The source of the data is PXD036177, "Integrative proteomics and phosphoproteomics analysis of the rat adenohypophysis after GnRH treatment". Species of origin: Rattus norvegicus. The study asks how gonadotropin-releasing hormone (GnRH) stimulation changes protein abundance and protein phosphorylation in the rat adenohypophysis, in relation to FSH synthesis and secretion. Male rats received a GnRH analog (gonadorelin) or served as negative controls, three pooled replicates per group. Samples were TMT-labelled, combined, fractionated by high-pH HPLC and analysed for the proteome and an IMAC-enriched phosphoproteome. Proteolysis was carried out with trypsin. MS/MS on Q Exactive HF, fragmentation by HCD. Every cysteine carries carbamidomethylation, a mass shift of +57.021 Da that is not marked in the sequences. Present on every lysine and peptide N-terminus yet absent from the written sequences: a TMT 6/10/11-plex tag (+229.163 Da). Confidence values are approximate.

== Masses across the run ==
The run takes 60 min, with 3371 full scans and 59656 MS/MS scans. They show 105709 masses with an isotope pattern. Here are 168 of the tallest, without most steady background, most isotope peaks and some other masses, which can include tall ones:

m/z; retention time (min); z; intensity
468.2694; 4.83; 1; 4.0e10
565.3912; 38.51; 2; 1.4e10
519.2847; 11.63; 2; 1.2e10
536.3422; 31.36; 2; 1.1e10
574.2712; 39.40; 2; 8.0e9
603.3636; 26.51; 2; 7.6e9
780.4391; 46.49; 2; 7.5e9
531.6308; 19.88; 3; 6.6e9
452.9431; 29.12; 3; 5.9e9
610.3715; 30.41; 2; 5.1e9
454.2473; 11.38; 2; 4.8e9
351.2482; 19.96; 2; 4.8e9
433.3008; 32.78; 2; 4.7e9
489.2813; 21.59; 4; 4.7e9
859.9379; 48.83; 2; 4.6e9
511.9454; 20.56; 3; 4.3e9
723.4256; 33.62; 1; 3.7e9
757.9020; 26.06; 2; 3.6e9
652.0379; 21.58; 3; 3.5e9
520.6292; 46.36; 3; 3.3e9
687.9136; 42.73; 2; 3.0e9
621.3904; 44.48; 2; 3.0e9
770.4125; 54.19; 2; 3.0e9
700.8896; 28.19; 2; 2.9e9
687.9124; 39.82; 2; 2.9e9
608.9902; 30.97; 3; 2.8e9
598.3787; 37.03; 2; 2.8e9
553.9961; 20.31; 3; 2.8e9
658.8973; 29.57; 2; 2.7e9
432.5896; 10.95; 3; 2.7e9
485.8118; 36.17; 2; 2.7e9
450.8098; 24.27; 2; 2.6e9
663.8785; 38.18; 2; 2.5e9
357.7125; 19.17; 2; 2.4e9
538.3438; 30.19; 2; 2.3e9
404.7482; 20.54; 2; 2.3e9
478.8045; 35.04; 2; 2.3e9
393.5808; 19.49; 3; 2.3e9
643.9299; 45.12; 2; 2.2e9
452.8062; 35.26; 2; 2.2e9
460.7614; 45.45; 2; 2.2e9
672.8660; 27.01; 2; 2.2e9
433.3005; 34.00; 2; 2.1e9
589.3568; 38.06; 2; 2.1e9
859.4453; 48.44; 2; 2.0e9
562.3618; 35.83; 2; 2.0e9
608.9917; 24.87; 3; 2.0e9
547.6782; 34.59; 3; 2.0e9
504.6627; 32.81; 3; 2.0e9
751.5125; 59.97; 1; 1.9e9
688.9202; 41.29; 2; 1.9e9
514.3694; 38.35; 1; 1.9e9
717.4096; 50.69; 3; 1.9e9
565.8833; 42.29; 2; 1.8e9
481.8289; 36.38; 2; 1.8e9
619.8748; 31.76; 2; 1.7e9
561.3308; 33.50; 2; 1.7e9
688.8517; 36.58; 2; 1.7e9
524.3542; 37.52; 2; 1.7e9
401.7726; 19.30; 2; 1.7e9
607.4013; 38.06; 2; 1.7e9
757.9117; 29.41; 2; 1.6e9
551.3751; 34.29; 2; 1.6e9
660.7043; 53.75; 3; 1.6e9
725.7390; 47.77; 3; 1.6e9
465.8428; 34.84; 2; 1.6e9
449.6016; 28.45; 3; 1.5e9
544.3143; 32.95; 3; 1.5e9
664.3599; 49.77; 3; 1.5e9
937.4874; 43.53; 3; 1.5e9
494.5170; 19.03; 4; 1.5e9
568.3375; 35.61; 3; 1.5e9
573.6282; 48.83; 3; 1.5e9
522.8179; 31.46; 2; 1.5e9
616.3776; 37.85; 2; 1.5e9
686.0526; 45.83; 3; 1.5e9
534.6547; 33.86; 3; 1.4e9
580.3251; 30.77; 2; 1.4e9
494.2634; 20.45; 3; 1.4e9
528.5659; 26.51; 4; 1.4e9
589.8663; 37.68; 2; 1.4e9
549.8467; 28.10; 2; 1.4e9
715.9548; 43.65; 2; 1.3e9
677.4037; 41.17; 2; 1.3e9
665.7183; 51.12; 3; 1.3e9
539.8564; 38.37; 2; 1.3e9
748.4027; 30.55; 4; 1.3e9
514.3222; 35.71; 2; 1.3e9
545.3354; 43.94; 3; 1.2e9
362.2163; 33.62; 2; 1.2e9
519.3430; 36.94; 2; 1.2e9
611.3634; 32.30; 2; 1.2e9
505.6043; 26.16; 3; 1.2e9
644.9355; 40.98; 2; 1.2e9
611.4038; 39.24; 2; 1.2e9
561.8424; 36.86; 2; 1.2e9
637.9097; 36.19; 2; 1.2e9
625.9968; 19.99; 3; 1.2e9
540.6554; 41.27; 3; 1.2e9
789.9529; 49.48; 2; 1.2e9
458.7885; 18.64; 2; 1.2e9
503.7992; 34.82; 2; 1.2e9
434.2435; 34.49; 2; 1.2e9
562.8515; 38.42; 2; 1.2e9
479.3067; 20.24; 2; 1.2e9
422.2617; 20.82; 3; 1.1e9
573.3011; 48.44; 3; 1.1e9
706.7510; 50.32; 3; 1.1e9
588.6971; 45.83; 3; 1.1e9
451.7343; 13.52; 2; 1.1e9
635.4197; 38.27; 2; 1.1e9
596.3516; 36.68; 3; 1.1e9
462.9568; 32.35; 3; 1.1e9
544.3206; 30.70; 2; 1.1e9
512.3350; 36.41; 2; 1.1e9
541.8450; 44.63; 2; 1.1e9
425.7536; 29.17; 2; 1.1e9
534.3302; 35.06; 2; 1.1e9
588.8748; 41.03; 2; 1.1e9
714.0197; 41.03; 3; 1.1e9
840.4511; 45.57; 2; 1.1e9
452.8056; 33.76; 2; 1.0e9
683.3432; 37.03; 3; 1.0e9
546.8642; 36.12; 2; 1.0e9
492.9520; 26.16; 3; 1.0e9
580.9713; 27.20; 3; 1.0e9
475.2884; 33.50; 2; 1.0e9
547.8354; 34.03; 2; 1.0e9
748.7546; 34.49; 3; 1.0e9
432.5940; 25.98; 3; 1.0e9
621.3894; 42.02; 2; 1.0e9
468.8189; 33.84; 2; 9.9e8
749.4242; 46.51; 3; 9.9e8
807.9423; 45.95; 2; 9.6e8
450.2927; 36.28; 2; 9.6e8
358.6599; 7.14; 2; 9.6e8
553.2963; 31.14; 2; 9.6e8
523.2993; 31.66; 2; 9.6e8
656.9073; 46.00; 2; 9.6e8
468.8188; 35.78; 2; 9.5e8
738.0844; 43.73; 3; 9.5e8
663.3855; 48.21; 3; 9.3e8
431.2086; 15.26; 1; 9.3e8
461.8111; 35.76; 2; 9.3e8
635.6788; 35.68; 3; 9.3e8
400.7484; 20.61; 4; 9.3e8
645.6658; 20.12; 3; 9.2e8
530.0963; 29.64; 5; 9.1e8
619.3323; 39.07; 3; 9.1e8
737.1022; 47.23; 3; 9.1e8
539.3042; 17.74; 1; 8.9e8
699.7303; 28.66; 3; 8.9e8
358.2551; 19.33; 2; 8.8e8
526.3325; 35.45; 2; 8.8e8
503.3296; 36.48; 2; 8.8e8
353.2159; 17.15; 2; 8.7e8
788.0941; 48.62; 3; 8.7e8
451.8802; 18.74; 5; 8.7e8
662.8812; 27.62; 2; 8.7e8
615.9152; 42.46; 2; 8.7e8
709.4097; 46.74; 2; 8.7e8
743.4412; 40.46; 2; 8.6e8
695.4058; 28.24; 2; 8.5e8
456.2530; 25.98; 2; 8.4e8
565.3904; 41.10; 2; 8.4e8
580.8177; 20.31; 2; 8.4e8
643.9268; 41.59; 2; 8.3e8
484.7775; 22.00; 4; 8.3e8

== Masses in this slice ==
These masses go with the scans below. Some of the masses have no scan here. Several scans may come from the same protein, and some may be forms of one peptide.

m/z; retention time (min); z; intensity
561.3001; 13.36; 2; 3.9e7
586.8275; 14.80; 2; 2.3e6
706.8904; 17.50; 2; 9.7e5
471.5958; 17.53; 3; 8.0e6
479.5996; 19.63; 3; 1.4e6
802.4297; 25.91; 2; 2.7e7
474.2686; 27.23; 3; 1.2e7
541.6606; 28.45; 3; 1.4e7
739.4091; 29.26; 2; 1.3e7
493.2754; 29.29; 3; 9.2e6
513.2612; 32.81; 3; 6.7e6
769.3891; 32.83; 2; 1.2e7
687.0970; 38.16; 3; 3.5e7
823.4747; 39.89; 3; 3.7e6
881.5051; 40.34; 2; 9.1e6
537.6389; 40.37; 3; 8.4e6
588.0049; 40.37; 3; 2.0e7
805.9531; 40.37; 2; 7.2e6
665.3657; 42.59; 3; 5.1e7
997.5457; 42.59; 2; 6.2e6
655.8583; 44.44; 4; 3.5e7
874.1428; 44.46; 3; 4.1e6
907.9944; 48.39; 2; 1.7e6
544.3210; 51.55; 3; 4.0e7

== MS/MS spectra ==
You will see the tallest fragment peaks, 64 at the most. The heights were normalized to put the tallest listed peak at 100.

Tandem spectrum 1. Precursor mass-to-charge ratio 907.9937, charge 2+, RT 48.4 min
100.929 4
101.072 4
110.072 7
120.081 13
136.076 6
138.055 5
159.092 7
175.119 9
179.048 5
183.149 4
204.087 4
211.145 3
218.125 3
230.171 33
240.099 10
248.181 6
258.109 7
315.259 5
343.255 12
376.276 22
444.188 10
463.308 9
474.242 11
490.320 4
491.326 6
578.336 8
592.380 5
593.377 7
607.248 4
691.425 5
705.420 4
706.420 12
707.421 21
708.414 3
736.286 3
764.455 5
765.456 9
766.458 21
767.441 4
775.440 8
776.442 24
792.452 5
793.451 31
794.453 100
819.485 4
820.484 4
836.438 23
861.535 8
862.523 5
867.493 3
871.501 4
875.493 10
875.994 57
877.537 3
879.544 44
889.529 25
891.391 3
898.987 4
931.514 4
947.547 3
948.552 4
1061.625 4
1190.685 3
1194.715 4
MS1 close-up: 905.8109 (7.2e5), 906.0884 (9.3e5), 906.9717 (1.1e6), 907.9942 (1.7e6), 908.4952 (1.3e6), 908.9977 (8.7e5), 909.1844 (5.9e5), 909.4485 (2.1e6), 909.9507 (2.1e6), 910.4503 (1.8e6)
Rank 1: EDM(ox)PIINSFFK
Reliability: tentative
Source protein: MIA SH3 domain ER export factor 3 (Mia3, A0ABK0LMS4), if the peptide is right
Fragment assignments:
376.276 → y1
871.501 → y5
1194.715 → y8
474.242 → b2
875.994 → precursor-CH4SO++
898.987 → precursor-H2O++
120.081 → immonium F
230.171 → tag ion

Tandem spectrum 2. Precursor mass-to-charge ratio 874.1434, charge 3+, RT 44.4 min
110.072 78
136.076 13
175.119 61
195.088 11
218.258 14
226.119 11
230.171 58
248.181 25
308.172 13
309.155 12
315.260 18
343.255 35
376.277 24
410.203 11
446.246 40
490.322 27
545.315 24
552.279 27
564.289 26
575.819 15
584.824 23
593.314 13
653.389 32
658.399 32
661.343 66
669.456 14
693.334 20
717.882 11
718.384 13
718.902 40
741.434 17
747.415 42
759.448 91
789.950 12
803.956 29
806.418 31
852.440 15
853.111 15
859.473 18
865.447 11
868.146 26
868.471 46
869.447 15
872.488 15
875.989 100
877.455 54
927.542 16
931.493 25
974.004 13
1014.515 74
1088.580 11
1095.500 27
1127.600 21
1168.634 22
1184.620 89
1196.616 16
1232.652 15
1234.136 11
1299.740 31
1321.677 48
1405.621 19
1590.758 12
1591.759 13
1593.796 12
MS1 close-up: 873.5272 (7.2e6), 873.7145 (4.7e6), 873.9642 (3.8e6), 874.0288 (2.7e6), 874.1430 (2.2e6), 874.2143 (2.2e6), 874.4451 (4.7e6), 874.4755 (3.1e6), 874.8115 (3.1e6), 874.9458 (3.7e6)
Rank 1: TDVLTPAGTTIHGLHALEQGGFR
Reliability: confident
Source protein: Pyrroline-5-carboxylate reductase 3 (Pycr3, A0A8I5Y6S6)
Fragment assignments:
175.119 → y1
564.289 → y5
693.334 → y6
806.418 → y7
877.455 → y8
1014.515 → y9
1127.600 → y10
1184.620 → y11
1321.677 → y12
661.343 → y12++
717.882 → y13++
931.493 → y18++
446.246 → b2
545.315 → b3
658.399 → b4
759.448 → b5
927.542 → b7
1299.740 → b11
718.902 → b12++
747.415 → b13++
803.956 → b14++
872.488 → b15++
741.434 → b5-H2O
1168.634 → b10-H2O
868.146 → precursor-H2O+++
868.471 → precursor-NH3+++
195.088 → internal-HG
226.119 → internal-PAG
308.172 → internal-IHG
110.072 → immonium H
230.171 → tag ion
718.384 → y13++ 13C

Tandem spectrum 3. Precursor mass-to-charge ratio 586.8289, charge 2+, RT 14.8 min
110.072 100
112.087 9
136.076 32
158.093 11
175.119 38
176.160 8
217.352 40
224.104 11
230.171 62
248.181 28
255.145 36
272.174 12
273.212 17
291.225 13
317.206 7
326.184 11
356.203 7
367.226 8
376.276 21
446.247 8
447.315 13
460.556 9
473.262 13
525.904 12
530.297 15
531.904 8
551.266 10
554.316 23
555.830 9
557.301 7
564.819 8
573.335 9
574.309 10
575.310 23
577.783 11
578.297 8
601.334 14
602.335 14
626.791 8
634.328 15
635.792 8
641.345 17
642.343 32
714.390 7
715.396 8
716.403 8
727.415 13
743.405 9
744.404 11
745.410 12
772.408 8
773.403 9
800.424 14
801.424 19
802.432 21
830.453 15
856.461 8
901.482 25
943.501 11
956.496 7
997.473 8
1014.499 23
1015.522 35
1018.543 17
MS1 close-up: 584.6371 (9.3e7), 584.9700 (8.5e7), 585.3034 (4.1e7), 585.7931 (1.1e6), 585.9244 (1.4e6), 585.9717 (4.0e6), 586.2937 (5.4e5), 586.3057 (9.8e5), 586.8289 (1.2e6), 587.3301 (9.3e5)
Rank 1: SETSPVAPR
Reliability: confident
Source protein: Rap guanine nucleotide exchange factor 2 (Rapgef2, F1M386)
Fragment assignments:
175.119 → y1
272.174 → y2
727.415 → y7
856.461 → y8
317.206 → b1
446.247 → b2
634.328 → b4
830.453 → b6
901.482 → b7
158.093 → y1-NH3
255.145 → y2-NH3
326.184 → y3-NH3
112.087 → immonium R-NH3
230.171 → tag ion

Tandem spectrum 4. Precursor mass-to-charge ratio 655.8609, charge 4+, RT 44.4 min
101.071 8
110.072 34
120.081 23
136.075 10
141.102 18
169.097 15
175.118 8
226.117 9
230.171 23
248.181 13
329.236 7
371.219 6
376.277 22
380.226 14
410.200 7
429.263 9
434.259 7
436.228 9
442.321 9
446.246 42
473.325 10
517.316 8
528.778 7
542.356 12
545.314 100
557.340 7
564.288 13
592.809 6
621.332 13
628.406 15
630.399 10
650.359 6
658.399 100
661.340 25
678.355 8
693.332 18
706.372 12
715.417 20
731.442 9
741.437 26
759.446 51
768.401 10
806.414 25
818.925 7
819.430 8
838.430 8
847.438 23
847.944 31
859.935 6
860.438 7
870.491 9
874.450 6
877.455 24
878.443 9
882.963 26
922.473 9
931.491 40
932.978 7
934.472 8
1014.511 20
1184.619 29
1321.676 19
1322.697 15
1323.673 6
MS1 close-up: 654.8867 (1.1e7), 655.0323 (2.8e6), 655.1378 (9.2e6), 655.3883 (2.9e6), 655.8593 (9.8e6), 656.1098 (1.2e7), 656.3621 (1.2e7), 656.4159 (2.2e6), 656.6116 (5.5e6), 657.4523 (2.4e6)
Same neutral mass as scan 2, at another charge and at about the same time. The peaks in common include scan 2's y6, y7, y8, y9, y11, y12, y12++ and y18++.
Rank 1: TDVLTPAGTTIHGLHALEQGGFR
Reliability: confident
Source protein: Pyrroline-5-carboxylate reductase 3 (Pycr3, A0A8I5Y6S6)
Fragment assignments:
175.118 → y1
436.228 → y4
564.288 → y5
693.332 → y6
806.414 → y7
877.455 → y8
1014.511 → y9
1184.619 → y11
592.809 → y11++
1321.676 → y12
661.340 → y12++
768.401 → y14++
818.925 → y15++
847.438 → y16++
882.963 → y17++
931.491 → y18++
621.332 → y18+++
446.246 → b2
545.314 → b3
658.399 → b4
759.446 → b5
860.438 → y8-NH3
838.430 → y16-H2O++
874.450 → y17-NH3++
922.473 → y18-H2O++
741.437 → b5-H2O
517.316 → a3
630.399 → a4
141.102 → internal-PA-CO
169.097 → internal-PA
226.117 → internal-PAG
101.071 → immonium Q
110.072 → immonium H
120.081 → immonium F
230.171 → tag ion
819.430 → y15++ 13C
847.944 → y16++ 13C

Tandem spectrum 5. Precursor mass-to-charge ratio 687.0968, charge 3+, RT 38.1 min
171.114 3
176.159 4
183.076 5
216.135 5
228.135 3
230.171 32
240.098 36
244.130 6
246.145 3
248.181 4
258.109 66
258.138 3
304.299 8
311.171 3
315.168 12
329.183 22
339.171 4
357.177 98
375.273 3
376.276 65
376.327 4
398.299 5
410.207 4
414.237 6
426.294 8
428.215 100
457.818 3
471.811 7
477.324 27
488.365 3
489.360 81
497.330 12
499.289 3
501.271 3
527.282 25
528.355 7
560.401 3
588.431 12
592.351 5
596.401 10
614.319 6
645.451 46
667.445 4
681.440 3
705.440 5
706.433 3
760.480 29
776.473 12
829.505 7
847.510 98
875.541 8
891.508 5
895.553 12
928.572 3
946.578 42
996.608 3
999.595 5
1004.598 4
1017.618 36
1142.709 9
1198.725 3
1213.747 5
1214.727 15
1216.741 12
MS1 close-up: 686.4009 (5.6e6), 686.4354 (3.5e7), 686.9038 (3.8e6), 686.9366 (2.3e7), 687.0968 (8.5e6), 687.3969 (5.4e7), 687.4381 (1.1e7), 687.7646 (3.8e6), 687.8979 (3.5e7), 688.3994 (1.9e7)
Rank 1: KQNLILSDEAIK
Reliability: fairly confident
Source protein: MIA SH3 domain ER export factor 3 (Mia3, A0ABK0LMS4)
Fragment assignments:
376.276 → y1
489.360 → y2
560.401 → y3
891.508 → y6
1004.598 → y7
471.811 → b4++
528.355 → b5++
1213.747 → y9-NH3
230.171 → tag ion

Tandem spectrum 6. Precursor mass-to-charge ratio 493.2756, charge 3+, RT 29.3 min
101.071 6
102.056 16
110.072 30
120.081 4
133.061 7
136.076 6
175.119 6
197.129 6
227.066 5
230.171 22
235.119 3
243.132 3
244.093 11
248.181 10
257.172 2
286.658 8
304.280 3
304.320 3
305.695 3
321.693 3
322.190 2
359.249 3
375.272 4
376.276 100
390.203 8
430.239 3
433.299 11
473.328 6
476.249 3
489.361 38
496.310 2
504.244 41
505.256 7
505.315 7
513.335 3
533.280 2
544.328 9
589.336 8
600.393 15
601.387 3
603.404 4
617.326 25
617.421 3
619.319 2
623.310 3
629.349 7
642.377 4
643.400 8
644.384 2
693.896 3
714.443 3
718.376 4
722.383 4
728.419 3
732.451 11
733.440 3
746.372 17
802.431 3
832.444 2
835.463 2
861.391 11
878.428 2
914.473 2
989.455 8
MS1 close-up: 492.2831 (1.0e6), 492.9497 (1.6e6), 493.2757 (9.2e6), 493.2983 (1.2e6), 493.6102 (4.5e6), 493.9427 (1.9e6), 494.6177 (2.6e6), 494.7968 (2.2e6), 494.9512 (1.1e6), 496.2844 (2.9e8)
Rank 1: CNLEDQIK
Reliability: confident
Source protein: MIA SH3 domain ER export factor 3 (Mia3, A0ABK0LMS4)
Fragment assignments:
376.276 → y1
489.361 → y2
617.421 → y3
732.451 → y4
390.203 → b1
504.244 → b2
617.326 → b3
746.372 → b4
861.391 → b5
989.455 → b6
359.249 → y1-NH3
600.393 → y3-NH3
714.443 → y4-H2O
476.249 → a2
589.336 → a3
718.376 → a4
243.132 → internal-LE
244.093 → internal-DQ
101.071 → immonium Q
102.056 → immonium E
230.171 → tag ion

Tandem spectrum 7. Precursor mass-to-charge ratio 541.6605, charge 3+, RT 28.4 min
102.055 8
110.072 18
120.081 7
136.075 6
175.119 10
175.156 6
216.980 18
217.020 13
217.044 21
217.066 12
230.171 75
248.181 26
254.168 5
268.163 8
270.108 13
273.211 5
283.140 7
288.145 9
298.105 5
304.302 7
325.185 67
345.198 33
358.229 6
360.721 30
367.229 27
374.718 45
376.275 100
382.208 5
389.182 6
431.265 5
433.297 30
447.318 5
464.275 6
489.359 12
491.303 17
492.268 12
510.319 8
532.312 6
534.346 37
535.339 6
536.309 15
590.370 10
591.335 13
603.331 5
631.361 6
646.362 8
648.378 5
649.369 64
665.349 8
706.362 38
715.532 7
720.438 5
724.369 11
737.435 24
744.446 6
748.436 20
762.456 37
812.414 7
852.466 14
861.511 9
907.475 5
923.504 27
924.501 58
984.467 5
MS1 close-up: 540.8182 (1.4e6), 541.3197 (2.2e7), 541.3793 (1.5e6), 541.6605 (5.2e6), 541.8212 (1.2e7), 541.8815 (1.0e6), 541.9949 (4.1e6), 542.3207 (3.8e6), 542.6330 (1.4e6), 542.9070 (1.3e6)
Rank 1: HPANVILDTGK
Reliability: confident
Source protein: MIA SH3 domain ER export factor 3 (Mia3, A0ABK0LMS4)
Fragment assignments:
376.275 → y1
433.297 → y2
534.346 → y3
762.456 → y5
367.229 → b1
268.163 → b3++
325.185 → b4++
748.436 → b5
374.718 → b5++
861.511 → b6
431.265 → b6++
631.361 → y4-H2O
744.446 → y5-H2O
536.309 → b8-H2O++
720.438 → a5
283.140 → internal-PAN
382.208 → internal-PANV
110.072 → immonium H
230.171 → tag ion

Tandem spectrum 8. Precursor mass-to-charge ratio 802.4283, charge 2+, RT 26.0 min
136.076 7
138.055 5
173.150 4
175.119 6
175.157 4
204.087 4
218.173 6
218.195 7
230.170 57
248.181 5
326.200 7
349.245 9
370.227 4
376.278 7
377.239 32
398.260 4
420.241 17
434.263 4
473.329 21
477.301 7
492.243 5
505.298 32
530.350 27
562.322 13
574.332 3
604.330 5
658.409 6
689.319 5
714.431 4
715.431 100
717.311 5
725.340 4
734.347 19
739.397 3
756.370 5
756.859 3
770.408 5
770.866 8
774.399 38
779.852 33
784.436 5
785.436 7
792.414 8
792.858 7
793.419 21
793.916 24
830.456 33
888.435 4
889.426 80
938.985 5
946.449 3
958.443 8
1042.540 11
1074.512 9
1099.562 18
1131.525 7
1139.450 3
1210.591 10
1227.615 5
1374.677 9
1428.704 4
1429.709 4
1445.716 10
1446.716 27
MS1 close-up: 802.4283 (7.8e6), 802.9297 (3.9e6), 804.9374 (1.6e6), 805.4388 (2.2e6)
Rank 1: FQGPDN(deam)GQGPK
Reliability: confident
Source protein: Thioredoxin-like protein 1 (Txnl1, Q920J4)
Fragment assignments:
376.278 → y1
473.329 → y2
530.350 → y3
658.409 → y4
715.431 → y5
830.456 → y6
1042.540 → y8
1099.562 → y9
1227.615 → y10
377.239 → b1
505.298 → b2
562.322 → b3
774.399 → b5
889.426 → b6
946.449 → b7
1074.512 → b8
1131.525 → b9
349.245 → a1
477.301 → a2
793.419 → precursor-H2O++
793.916 → precursor-NH3++
230.170 → tag ion

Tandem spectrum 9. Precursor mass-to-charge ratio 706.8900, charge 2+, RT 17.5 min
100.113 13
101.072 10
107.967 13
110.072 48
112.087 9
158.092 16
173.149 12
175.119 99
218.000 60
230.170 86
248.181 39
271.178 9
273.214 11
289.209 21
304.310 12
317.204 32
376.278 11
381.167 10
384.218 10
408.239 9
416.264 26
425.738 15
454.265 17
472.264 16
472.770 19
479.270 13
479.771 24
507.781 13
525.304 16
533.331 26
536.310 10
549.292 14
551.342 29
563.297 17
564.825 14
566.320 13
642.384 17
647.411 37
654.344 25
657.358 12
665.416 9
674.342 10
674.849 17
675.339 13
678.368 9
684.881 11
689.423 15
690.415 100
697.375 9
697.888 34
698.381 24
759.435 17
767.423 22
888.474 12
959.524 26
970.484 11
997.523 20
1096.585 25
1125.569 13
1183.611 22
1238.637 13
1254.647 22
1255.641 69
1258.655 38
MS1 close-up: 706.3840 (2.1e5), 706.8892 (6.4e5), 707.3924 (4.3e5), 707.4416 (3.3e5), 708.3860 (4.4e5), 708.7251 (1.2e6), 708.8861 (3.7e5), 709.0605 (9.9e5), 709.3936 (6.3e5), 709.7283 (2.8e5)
Rank 1: SHAELTEQIR
Reliability: confident
Source protein: MIA SH3 domain ER export factor 3 (Mia3, A0ABK0LMS4)
Fragment assignments:
175.119 → y1
416.264 → y3
759.435 → y6
888.474 → y7
959.524 → y8
1096.585 → y9
317.204 → b1
454.265 → b2
525.304 → b3
654.344 → b4
767.423 → b5
384.218 → b5++
997.523 → b7
1125.569 → b8
563.297 → b8++
1238.637 → b9
158.092 → y1-NH3
271.178 → y2-NH3
425.738 → b6-H2O++
289.209 → a1
697.888 → precursor-H2O++
698.381 → precursor-NH3++
101.072 → immonium Q
110.072 → immonium H
112.087 → immonium R-NH3
230.170 → tag ion

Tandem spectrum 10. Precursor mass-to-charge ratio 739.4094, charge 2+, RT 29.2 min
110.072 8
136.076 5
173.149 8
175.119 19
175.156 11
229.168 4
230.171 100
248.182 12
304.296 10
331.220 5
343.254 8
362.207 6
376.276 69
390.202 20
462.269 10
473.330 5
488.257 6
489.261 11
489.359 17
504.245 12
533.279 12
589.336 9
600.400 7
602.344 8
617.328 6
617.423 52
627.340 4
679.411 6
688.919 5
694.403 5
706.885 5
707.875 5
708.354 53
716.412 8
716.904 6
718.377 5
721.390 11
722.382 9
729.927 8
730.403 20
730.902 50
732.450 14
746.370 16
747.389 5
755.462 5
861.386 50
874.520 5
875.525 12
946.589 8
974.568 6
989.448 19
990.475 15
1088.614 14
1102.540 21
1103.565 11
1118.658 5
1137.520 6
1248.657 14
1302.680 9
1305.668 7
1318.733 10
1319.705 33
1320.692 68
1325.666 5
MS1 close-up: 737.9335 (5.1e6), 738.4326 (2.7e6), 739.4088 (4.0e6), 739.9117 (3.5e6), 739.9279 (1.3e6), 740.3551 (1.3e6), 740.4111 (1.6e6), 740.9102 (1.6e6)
The same neutral mass as scan 6, in a different charge state and at about the same time. Recurring here: scan 6's b3, b4, b5, b6, y1, y2, y3 and y4.
Rank 1: CNLEDQIK
Reliability: confident
Source protein: MIA SH3 domain ER export factor 3 (Mia3, A0ABK0LMS4)
Fragment assignments:
376.276 → y1
489.359 → y2
617.423 → y3
732.450 → y4
974.568 → y6
1088.614 → y7
390.202 → b1
504.245 → b2
617.328 → b3
746.370 → b4
861.386 → b5
989.448 → b6
1102.540 → b7
600.400 → y3-NH3
362.207 → a1
589.336 → a3
718.377 → a4
730.403 → precursor-H2O++
730.902 → precursor-NH3++
230.171 → tag ion

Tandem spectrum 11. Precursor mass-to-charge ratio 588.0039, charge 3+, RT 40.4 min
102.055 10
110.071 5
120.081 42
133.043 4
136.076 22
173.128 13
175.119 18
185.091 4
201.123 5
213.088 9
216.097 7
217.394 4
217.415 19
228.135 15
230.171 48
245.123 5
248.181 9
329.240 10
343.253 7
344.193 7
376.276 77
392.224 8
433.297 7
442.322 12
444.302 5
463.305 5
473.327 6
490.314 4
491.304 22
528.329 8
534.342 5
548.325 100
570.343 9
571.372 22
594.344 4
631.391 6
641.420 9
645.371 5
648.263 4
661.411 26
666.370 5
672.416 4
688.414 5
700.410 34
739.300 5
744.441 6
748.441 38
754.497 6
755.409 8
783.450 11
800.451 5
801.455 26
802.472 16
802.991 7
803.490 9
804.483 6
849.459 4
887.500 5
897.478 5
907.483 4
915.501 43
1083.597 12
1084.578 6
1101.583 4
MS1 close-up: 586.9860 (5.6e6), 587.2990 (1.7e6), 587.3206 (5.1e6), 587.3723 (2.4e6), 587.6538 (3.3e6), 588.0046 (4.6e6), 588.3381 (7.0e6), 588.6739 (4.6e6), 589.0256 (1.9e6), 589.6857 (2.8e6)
Rank 1: VLEETNVSLGDK
Reliability: confident
Source protein: MIA SH3 domain ER export factor 3 (Mia3, A0ABK0LMS4)
Fragment assignments:
376.276 → y1
491.304 → y2
548.325 → y3
661.411 → y4
748.441 → y5
329.240 → b1
442.322 → b2
571.372 → b3
700.410 → b4
801.455 → b5
915.501 → b6
783.450 → b5-H2O
1083.597 → b8-H2O
1084.578 → b8-NH3
672.416 → a4
887.500 → a6
173.128 → internal-SL-CO
201.123 → internal-SL
216.097 → internal-TN
102.055 → immonium E
230.171 → tag ion

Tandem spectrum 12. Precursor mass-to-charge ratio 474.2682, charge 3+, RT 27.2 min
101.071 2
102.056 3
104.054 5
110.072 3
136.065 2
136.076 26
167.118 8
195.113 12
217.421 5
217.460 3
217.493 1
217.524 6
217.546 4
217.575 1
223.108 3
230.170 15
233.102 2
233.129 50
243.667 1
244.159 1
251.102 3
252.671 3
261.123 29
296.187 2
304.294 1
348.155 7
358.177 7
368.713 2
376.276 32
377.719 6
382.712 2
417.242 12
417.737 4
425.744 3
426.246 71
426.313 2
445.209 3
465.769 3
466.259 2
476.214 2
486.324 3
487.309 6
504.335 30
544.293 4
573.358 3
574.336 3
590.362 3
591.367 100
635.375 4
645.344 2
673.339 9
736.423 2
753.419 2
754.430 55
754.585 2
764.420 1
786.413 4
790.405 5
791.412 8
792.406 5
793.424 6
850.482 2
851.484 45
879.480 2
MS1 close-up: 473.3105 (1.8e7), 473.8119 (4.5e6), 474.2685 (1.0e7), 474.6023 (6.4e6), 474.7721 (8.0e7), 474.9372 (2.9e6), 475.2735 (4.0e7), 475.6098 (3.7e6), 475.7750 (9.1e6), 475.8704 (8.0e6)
Rank 1: ENAELMQK
Reliability: confident
Source protein: MIA SH3 domain ER export factor 3 (Mia3, A0ABK0LMS4)
Fragment assignments:
376.276 → y1
504.335 → y2
252.671 → y2++
635.375 → y3
544.293 → b3
673.339 → b4
786.413 → b5
486.324 → y2-H2O
487.309 → y2-NH3
244.159 → y2-NH3++
465.769 → y6-H2O++
466.259 → y6-NH3++
645.344 → a4
101.071 → immonium Q
102.056 → immonium E
104.054 → immonium M
230.170 → tag ion

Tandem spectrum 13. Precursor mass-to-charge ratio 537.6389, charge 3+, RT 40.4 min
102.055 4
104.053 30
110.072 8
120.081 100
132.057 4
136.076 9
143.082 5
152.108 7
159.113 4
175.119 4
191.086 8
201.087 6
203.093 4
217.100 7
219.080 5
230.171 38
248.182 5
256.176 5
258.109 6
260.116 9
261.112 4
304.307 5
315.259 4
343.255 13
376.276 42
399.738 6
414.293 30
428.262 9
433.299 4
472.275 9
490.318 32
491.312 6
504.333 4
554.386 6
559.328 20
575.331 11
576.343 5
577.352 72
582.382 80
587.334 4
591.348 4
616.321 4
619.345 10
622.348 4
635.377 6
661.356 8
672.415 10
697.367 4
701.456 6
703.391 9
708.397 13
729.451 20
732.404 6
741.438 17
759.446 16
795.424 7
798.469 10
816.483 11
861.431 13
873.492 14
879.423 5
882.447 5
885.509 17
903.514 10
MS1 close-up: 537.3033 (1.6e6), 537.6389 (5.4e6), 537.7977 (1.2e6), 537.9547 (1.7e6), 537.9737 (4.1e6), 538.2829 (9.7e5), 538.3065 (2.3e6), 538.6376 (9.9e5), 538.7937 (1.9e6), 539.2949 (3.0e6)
Rank 1: IAPAFSSMSNK
Reliability: confident
Source protein: Thioredoxin-like protein 1 (Txnl1, Q920J4)
Fragment assignments:
376.276 → y1
490.318 → y2
577.352 → y3
708.397 → y4
795.424 → y5
343.255 → b1
414.293 → b2
582.382 → b4
729.451 → b5
816.483 → b6
903.514 → b7
798.469 → b6-H2O
885.509 → b7-H2O
315.259 → a1
554.386 → a4
701.456 → a5
191.086 → internal-SM-CO
219.080 → internal-SM
104.053 → immonium M
120.081 → immonium F
230.171 → tag ion

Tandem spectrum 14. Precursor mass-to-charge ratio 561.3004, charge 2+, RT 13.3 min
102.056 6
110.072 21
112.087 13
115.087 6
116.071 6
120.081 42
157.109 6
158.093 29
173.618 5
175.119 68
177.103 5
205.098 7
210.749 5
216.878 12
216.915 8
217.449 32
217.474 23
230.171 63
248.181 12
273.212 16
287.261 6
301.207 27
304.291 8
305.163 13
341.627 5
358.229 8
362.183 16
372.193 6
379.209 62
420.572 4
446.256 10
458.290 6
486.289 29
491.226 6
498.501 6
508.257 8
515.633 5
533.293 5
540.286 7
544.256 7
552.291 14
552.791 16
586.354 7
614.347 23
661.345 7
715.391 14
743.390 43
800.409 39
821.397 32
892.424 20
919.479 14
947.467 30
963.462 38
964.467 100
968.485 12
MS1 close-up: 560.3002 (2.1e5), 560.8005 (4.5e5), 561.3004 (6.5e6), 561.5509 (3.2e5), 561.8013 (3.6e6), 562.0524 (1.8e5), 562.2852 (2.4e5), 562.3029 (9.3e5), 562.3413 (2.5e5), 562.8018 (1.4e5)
Rank 1: AGQQEGFR
Reliability: confident
Source protein: MIA SH3 domain ER export factor 3 (Mia3, A0ABK0LMS4)
Fragment assignments:
175.119 → y1
379.209 → y3
508.257 → y4
821.397 → y7
301.207 → b1
358.229 → b2
486.289 → b3
614.347 → b4
743.390 → b5
800.409 → b6
157.109 → y1-H2O
158.093 → y1-NH3
305.163 → y2-NH3
362.183 → y3-NH3
491.226 → y4-NH3
273.212 → a1
458.290 → a3
586.354 → a4
715.391 → a5
552.291 → precursor-H2O++
552.791 → precursor-NH3++
177.103 → internal-GF-CO
205.098 → internal-GF
102.056 → immonium E
112.087 → immonium R-NH3
120.081 → immonium F
230.171 → tag ion

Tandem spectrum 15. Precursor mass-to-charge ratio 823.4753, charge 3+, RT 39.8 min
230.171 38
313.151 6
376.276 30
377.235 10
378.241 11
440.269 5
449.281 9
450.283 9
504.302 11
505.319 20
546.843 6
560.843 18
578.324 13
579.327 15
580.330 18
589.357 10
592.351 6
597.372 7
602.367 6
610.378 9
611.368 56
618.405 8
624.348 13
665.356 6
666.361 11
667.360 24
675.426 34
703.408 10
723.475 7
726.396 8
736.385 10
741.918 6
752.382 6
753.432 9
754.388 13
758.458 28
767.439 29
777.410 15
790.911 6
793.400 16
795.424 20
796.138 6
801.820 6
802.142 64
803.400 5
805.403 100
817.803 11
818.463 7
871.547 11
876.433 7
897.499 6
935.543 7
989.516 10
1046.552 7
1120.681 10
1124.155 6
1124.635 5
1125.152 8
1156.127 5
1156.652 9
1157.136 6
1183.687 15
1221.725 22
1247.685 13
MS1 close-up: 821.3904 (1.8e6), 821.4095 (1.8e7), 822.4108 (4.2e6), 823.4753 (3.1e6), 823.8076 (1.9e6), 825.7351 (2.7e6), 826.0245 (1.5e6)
Rank 1: YKEQLTPSQLM(ox)GLEK
Reliability: confident
Source protein: Transcription factor A, mitochondrial (Tfam, Q91ZW1)
Fragment assignments:
376.276 → y1
505.319 → y2
618.405 → y3
675.426 → y4
935.543 → y6
1247.685 → y9
624.348 → y9++
440.269 → b3++
504.302 → b4++
1120.681 → b5
560.843 → b5++
1221.725 → b6
611.368 → b6++
703.408 → b8++
767.439 → b9++
897.499 → b11++
758.458 → y5-CH4SO
871.547 → y6-CH4SO
1183.687 → y9-CH4SO
592.351 → y9-CH4SO++
666.361 → y10-NH3++
602.367 → b6-H2O++
802.142 → precursor-CH4SO+++
817.803 → precursor-NH3+++
313.151 → internal-PSQ
230.171 → tag ion

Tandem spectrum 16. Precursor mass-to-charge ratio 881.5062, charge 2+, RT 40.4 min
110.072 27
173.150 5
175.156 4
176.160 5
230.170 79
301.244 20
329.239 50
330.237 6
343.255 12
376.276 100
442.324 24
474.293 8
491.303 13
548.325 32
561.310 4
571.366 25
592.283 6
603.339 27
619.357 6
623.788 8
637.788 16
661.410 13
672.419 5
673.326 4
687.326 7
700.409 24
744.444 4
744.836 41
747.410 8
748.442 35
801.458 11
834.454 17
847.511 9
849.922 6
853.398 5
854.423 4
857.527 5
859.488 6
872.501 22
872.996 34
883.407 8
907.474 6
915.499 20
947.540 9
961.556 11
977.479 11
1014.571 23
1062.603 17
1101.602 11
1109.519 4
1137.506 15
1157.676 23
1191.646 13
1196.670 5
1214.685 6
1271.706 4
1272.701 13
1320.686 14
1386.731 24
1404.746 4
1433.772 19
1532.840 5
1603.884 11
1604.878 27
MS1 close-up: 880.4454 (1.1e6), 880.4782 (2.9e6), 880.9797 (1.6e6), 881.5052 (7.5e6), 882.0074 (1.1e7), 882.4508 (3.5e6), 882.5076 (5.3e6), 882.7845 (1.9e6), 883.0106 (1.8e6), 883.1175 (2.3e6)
The same neutral mass as scan 11, in a different charge state and at about the same time. The peaks in common include that scan's b4, b5, b6, y1, y2, y3, y4 and y5.
Rank 1: VLEETNVSLGDK
Reliability: confident
Source protein: MIA SH3 domain ER export factor 3 (Mia3, A0ABK0LMS4)
Fragment assignments:
376.276 → y1
491.303 → y2
548.325 → y3
661.410 → y4
748.442 → y5
847.511 → y6
961.556 → y7
1062.603 → y8
1191.646 → y9
1320.686 → y10
1433.772 → y11
329.239 → b1
442.324 → b2
571.366 → b3
700.409 → b4
801.458 → b5
915.499 → b6
1014.571 → b7
1101.602 → b8
1214.685 → b9
1271.706 → b10
1386.731 → b11
1196.670 → b9-H2O
301.244 → a1
672.419 → a4
872.501 → precursor-H2O++
872.996 → precursor-NH3++
230.170 → tag ion

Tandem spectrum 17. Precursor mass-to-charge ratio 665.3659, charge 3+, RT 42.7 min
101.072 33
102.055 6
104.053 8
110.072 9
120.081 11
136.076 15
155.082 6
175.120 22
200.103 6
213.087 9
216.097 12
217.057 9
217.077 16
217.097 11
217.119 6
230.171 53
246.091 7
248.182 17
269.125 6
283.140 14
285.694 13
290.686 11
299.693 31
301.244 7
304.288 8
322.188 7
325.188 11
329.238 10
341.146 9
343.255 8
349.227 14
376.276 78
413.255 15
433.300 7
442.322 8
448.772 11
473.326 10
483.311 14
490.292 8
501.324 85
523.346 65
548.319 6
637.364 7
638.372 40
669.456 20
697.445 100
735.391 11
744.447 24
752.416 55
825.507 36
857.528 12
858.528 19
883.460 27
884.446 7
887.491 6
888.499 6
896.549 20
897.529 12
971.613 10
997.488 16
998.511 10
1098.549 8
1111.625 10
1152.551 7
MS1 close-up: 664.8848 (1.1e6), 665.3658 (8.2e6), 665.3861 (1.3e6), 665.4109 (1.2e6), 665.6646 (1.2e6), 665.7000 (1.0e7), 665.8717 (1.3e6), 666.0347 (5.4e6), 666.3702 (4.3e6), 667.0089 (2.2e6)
Rank 1: IGTPVQATNMNDFK
Reliability: confident
Source protein: Thioredoxin-like protein 1 (Txnl1, Q920J4)
Fragment assignments:
376.276 → y1
523.346 → y2
638.372 → y3
752.416 → y4
883.460 → y5
1098.549 → y7
343.255 → b1
501.324 → b3
697.445 → b5
825.507 → b6
896.549 → b7
1111.625 → b9
735.391 → y4-NH3
1152.551 → y8-NH3
483.311 → b3-H2O
473.326 → a3
669.456 → a5
200.103 → internal-QA
216.097 → internal-TN
246.091 → internal-NM
325.188 → internal-PVQ
101.072 → immonium Q
104.053 → immonium M
120.081 → immonium F
230.171 → tag ion

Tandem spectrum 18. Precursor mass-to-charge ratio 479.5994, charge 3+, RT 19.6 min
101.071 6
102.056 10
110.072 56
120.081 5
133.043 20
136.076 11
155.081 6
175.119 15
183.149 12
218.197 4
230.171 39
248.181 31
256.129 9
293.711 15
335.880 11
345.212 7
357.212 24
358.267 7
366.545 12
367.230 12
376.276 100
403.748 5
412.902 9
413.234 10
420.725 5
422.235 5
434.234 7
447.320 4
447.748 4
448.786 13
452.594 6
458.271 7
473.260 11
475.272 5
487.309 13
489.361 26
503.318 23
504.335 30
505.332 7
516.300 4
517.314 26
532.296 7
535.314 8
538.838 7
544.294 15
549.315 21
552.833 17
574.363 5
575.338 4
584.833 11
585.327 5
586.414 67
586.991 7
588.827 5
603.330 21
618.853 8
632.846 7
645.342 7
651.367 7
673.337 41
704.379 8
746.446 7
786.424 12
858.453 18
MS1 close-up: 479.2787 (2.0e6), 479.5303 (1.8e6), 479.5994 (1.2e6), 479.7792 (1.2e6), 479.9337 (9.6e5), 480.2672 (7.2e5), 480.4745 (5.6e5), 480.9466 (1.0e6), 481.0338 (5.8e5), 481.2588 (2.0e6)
Relative to scan 12, the neutral mass is about 15.99 Da heavier. Recurring here: that scan's b3, b4, b5, y1 and y2. Moved by the same mass: scan 12's y3 to 651.367.
Rank 1: ENAELM(ox)QK
Reliability: confident
Source protein: MIA SH3 domain ER export factor 3 (Mia3, A0ABK0LMS4)
Fragment assignments:
376.276 → y1
504.335 → y2
651.367 → y3
473.260 → b2
544.294 → b3
673.337 → b4
786.424 → b5
358.267 → y1-H2O
487.309 → y2-NH3
746.446 → y4-H2O
516.300 → a3
645.342 → a4
101.071 → immonium Q
102.056 → immonium E
230.171 → tag ion

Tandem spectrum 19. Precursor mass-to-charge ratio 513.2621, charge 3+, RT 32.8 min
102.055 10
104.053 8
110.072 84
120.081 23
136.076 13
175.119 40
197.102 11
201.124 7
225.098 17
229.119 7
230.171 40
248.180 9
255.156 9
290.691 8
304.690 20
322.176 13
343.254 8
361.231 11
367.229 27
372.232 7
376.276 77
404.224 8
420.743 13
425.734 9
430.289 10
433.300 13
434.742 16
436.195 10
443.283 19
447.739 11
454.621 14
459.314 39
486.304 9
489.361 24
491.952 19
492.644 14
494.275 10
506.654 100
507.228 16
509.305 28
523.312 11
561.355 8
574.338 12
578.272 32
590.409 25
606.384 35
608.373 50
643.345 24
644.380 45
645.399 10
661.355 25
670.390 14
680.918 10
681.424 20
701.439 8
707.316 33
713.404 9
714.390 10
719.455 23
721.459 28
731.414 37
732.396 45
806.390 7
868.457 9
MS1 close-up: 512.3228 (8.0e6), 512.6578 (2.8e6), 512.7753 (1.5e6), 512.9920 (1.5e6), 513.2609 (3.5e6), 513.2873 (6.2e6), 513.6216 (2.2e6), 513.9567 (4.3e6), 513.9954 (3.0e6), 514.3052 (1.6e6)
Rank 1: AAAMSAVEAATCR
Reliability: confident
Source protein: Pyrroline-5-carboxylate reductase 3 (Pycr3, A0A8I5Y6S6)
Fragment assignments:
175.119 → y1
436.195 → y3
507.228 → y4
578.272 → y5
707.316 → y6
806.390 → y7
443.283 → b3
661.355 → b5
732.396 → b6
643.345 → b5-H2O
714.390 → b6-H2O
102.055 → immonium E
104.053 → immonium M
230.171 → tag ion
Looks chimeric with: HAAVLVETIK, 3+, precursor 513.66. Ions: y1 376.276, y2 489.361, b3 509.305, y3 590.409, b4 608.373, y4 719.455, b5 721.459

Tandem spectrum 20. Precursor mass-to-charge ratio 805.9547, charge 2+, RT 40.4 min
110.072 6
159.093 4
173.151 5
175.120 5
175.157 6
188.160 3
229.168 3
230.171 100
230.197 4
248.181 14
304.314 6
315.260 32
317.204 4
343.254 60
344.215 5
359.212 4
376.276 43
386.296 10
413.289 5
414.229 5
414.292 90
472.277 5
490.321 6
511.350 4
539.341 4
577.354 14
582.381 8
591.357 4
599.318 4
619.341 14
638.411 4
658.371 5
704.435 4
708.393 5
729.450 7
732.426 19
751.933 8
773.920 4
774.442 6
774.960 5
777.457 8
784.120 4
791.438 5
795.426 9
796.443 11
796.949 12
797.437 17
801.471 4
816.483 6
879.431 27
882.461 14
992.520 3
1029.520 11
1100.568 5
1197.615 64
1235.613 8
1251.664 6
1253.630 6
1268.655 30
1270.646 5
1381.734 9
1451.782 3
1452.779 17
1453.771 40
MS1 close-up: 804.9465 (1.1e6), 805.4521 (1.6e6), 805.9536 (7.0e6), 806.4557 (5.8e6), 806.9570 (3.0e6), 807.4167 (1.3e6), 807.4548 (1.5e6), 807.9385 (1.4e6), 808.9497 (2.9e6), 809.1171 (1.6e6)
Same neutral mass as scan 13, at another charge and at about the same time. The peaks in common include that scan's b4, b5, b6, y1, y2, y3, y4 and y5.
Rank 1: IAPAFSSMSNK
Reliability: confident
Source protein: Thioredoxin-like protein 1 (Txnl1, Q920J4)
Fragment assignments:
376.276 → y1
490.321 → y2
577.354 → y3
708.393 → y4
795.426 → y5
882.461 → y6
1029.520 → y7
1100.568 → y8
1197.615 → y9
599.318 → y9++
1268.655 → y10
343.254 → b1
414.292 → b2
511.350 → b3
582.381 → b4
729.450 → b5
816.483 → b6
315.260 → a1
386.296 → a2
796.949 → precursor-H2O++
797.437 → precursor-NH3++
230.171 → tag ion

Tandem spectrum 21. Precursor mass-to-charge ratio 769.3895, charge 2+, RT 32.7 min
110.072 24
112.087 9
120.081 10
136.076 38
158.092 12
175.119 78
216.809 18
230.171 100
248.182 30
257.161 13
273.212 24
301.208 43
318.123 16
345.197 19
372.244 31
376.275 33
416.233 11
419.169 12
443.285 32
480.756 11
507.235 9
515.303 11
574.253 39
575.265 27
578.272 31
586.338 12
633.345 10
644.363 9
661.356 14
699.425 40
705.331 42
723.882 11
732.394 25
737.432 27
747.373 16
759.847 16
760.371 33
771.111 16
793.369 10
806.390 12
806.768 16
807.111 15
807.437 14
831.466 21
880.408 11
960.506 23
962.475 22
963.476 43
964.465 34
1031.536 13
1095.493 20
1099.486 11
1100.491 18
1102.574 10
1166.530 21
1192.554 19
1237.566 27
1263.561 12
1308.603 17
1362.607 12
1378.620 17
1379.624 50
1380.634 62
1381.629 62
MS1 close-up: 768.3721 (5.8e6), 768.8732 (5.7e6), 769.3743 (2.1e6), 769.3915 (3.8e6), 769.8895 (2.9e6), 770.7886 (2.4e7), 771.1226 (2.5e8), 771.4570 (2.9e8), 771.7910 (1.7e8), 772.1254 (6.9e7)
Same neutral mass as scan 19, at another charge and at about the same time. The peaks in common include that scan's b3, b5, b6, y1, y4, y5 and y7.
Rank 1: AAAMSAVEAATCR
Reliability: confident
Source protein: Pyrroline-5-carboxylate reductase 3 (Pycr3, A0A8I5Y6S6)
Fragment assignments:
175.119 → y1
507.235 → y4
578.272 → y5
806.390 → y7
964.465 → y9
1095.493 → y10
1166.530 → y11
1237.566 → y12
301.208 → b1
372.244 → b2
443.285 → b3
661.356 → b5
732.394 → b6
831.466 → b7
960.506 → b8
1031.536 → b9
1102.574 → b10
158.092 → y1-NH3
318.123 → y2-NH3
419.169 → y3-NH3
575.265 → y11-NH3++
273.212 → a1
760.371 → precursor-H2O++
112.087 → immonium R-NH3
230.171 → tag ion

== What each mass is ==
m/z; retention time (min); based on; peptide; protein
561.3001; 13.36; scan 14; AGQQEGFR; Mia3
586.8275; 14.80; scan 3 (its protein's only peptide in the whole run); SETSPVAPR; Rapgef2 (rests on one peptide)
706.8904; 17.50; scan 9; SHAELTEQIR; Mia3
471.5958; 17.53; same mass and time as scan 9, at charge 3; SHAELTEQIR; Mia3
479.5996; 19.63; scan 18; ENAELM(ox)QK; Mia3
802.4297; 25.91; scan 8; FQGPDN(deam)GQGPK; Txnl1
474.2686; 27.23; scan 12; ENAELMQK; Mia3
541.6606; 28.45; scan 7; HPANVILDTGK; Mia3
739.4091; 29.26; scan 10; CNLEDQIK; Mia3
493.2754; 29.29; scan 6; CNLEDQIK; Mia3
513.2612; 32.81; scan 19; AAAMSAVEAATCR; Pycr3
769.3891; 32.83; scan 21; AAAMSAVEAATCR; Pycr3
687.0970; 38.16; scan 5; KQNLILSDEAIK; Mia3
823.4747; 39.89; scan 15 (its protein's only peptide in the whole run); YKEQLTPSQLM(ox)GLEK; Tfam (rests on one peptide)
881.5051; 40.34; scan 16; VLEETNVSLGDK; Mia3
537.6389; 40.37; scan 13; IAPAFSSMSNK; Txnl1
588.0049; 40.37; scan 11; VLEETNVSLGDK; Mia3
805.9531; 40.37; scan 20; IAPAFSSMSNK; Txnl1
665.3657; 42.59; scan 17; IGTPVQATNMNDFK; Txnl1
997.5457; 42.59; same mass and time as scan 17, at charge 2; IGTPVQATNMNDFK; Txnl1
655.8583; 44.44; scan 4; TDVLTPAGTTIHGLHALEQGGFR; Pycr3
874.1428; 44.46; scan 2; TDVLTPAGTTIHGLHALEQGGFR; Pycr3
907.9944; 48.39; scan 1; EDM(ox)PIINSFFK (uncertain); Mia3, if the peptide is right
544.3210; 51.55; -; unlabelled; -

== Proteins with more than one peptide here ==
- Scans 2, 4, 19 and 21: 2 peptides of Pyrroline-5-carboxylate reductase 3 (Pycr3, A0A8I5Y6S6). These scans cover residues 229-264 of its 554 residues.
- Scans 5, 6, 7, 9, 10, 11, 12, 14, 16 and 18: 7 peptides of MIA SH3 domain ER export factor 3 (Mia3, A0ABK0LMS4). These scans cover residues 594-601, 765-775, 1292-1299, 1319-1330, 1337-1348, 1439-1448 and 1552-1559 of its 1968 residues. Scan 1 may belong here too.
- Scans 8, 13, 17 and 20: 3 peptides of Thioredoxin-like protein 1 (Txnl1, Q920J4). These scans cover residues 40-50, 182-192 and 266-279 of its 289 residues.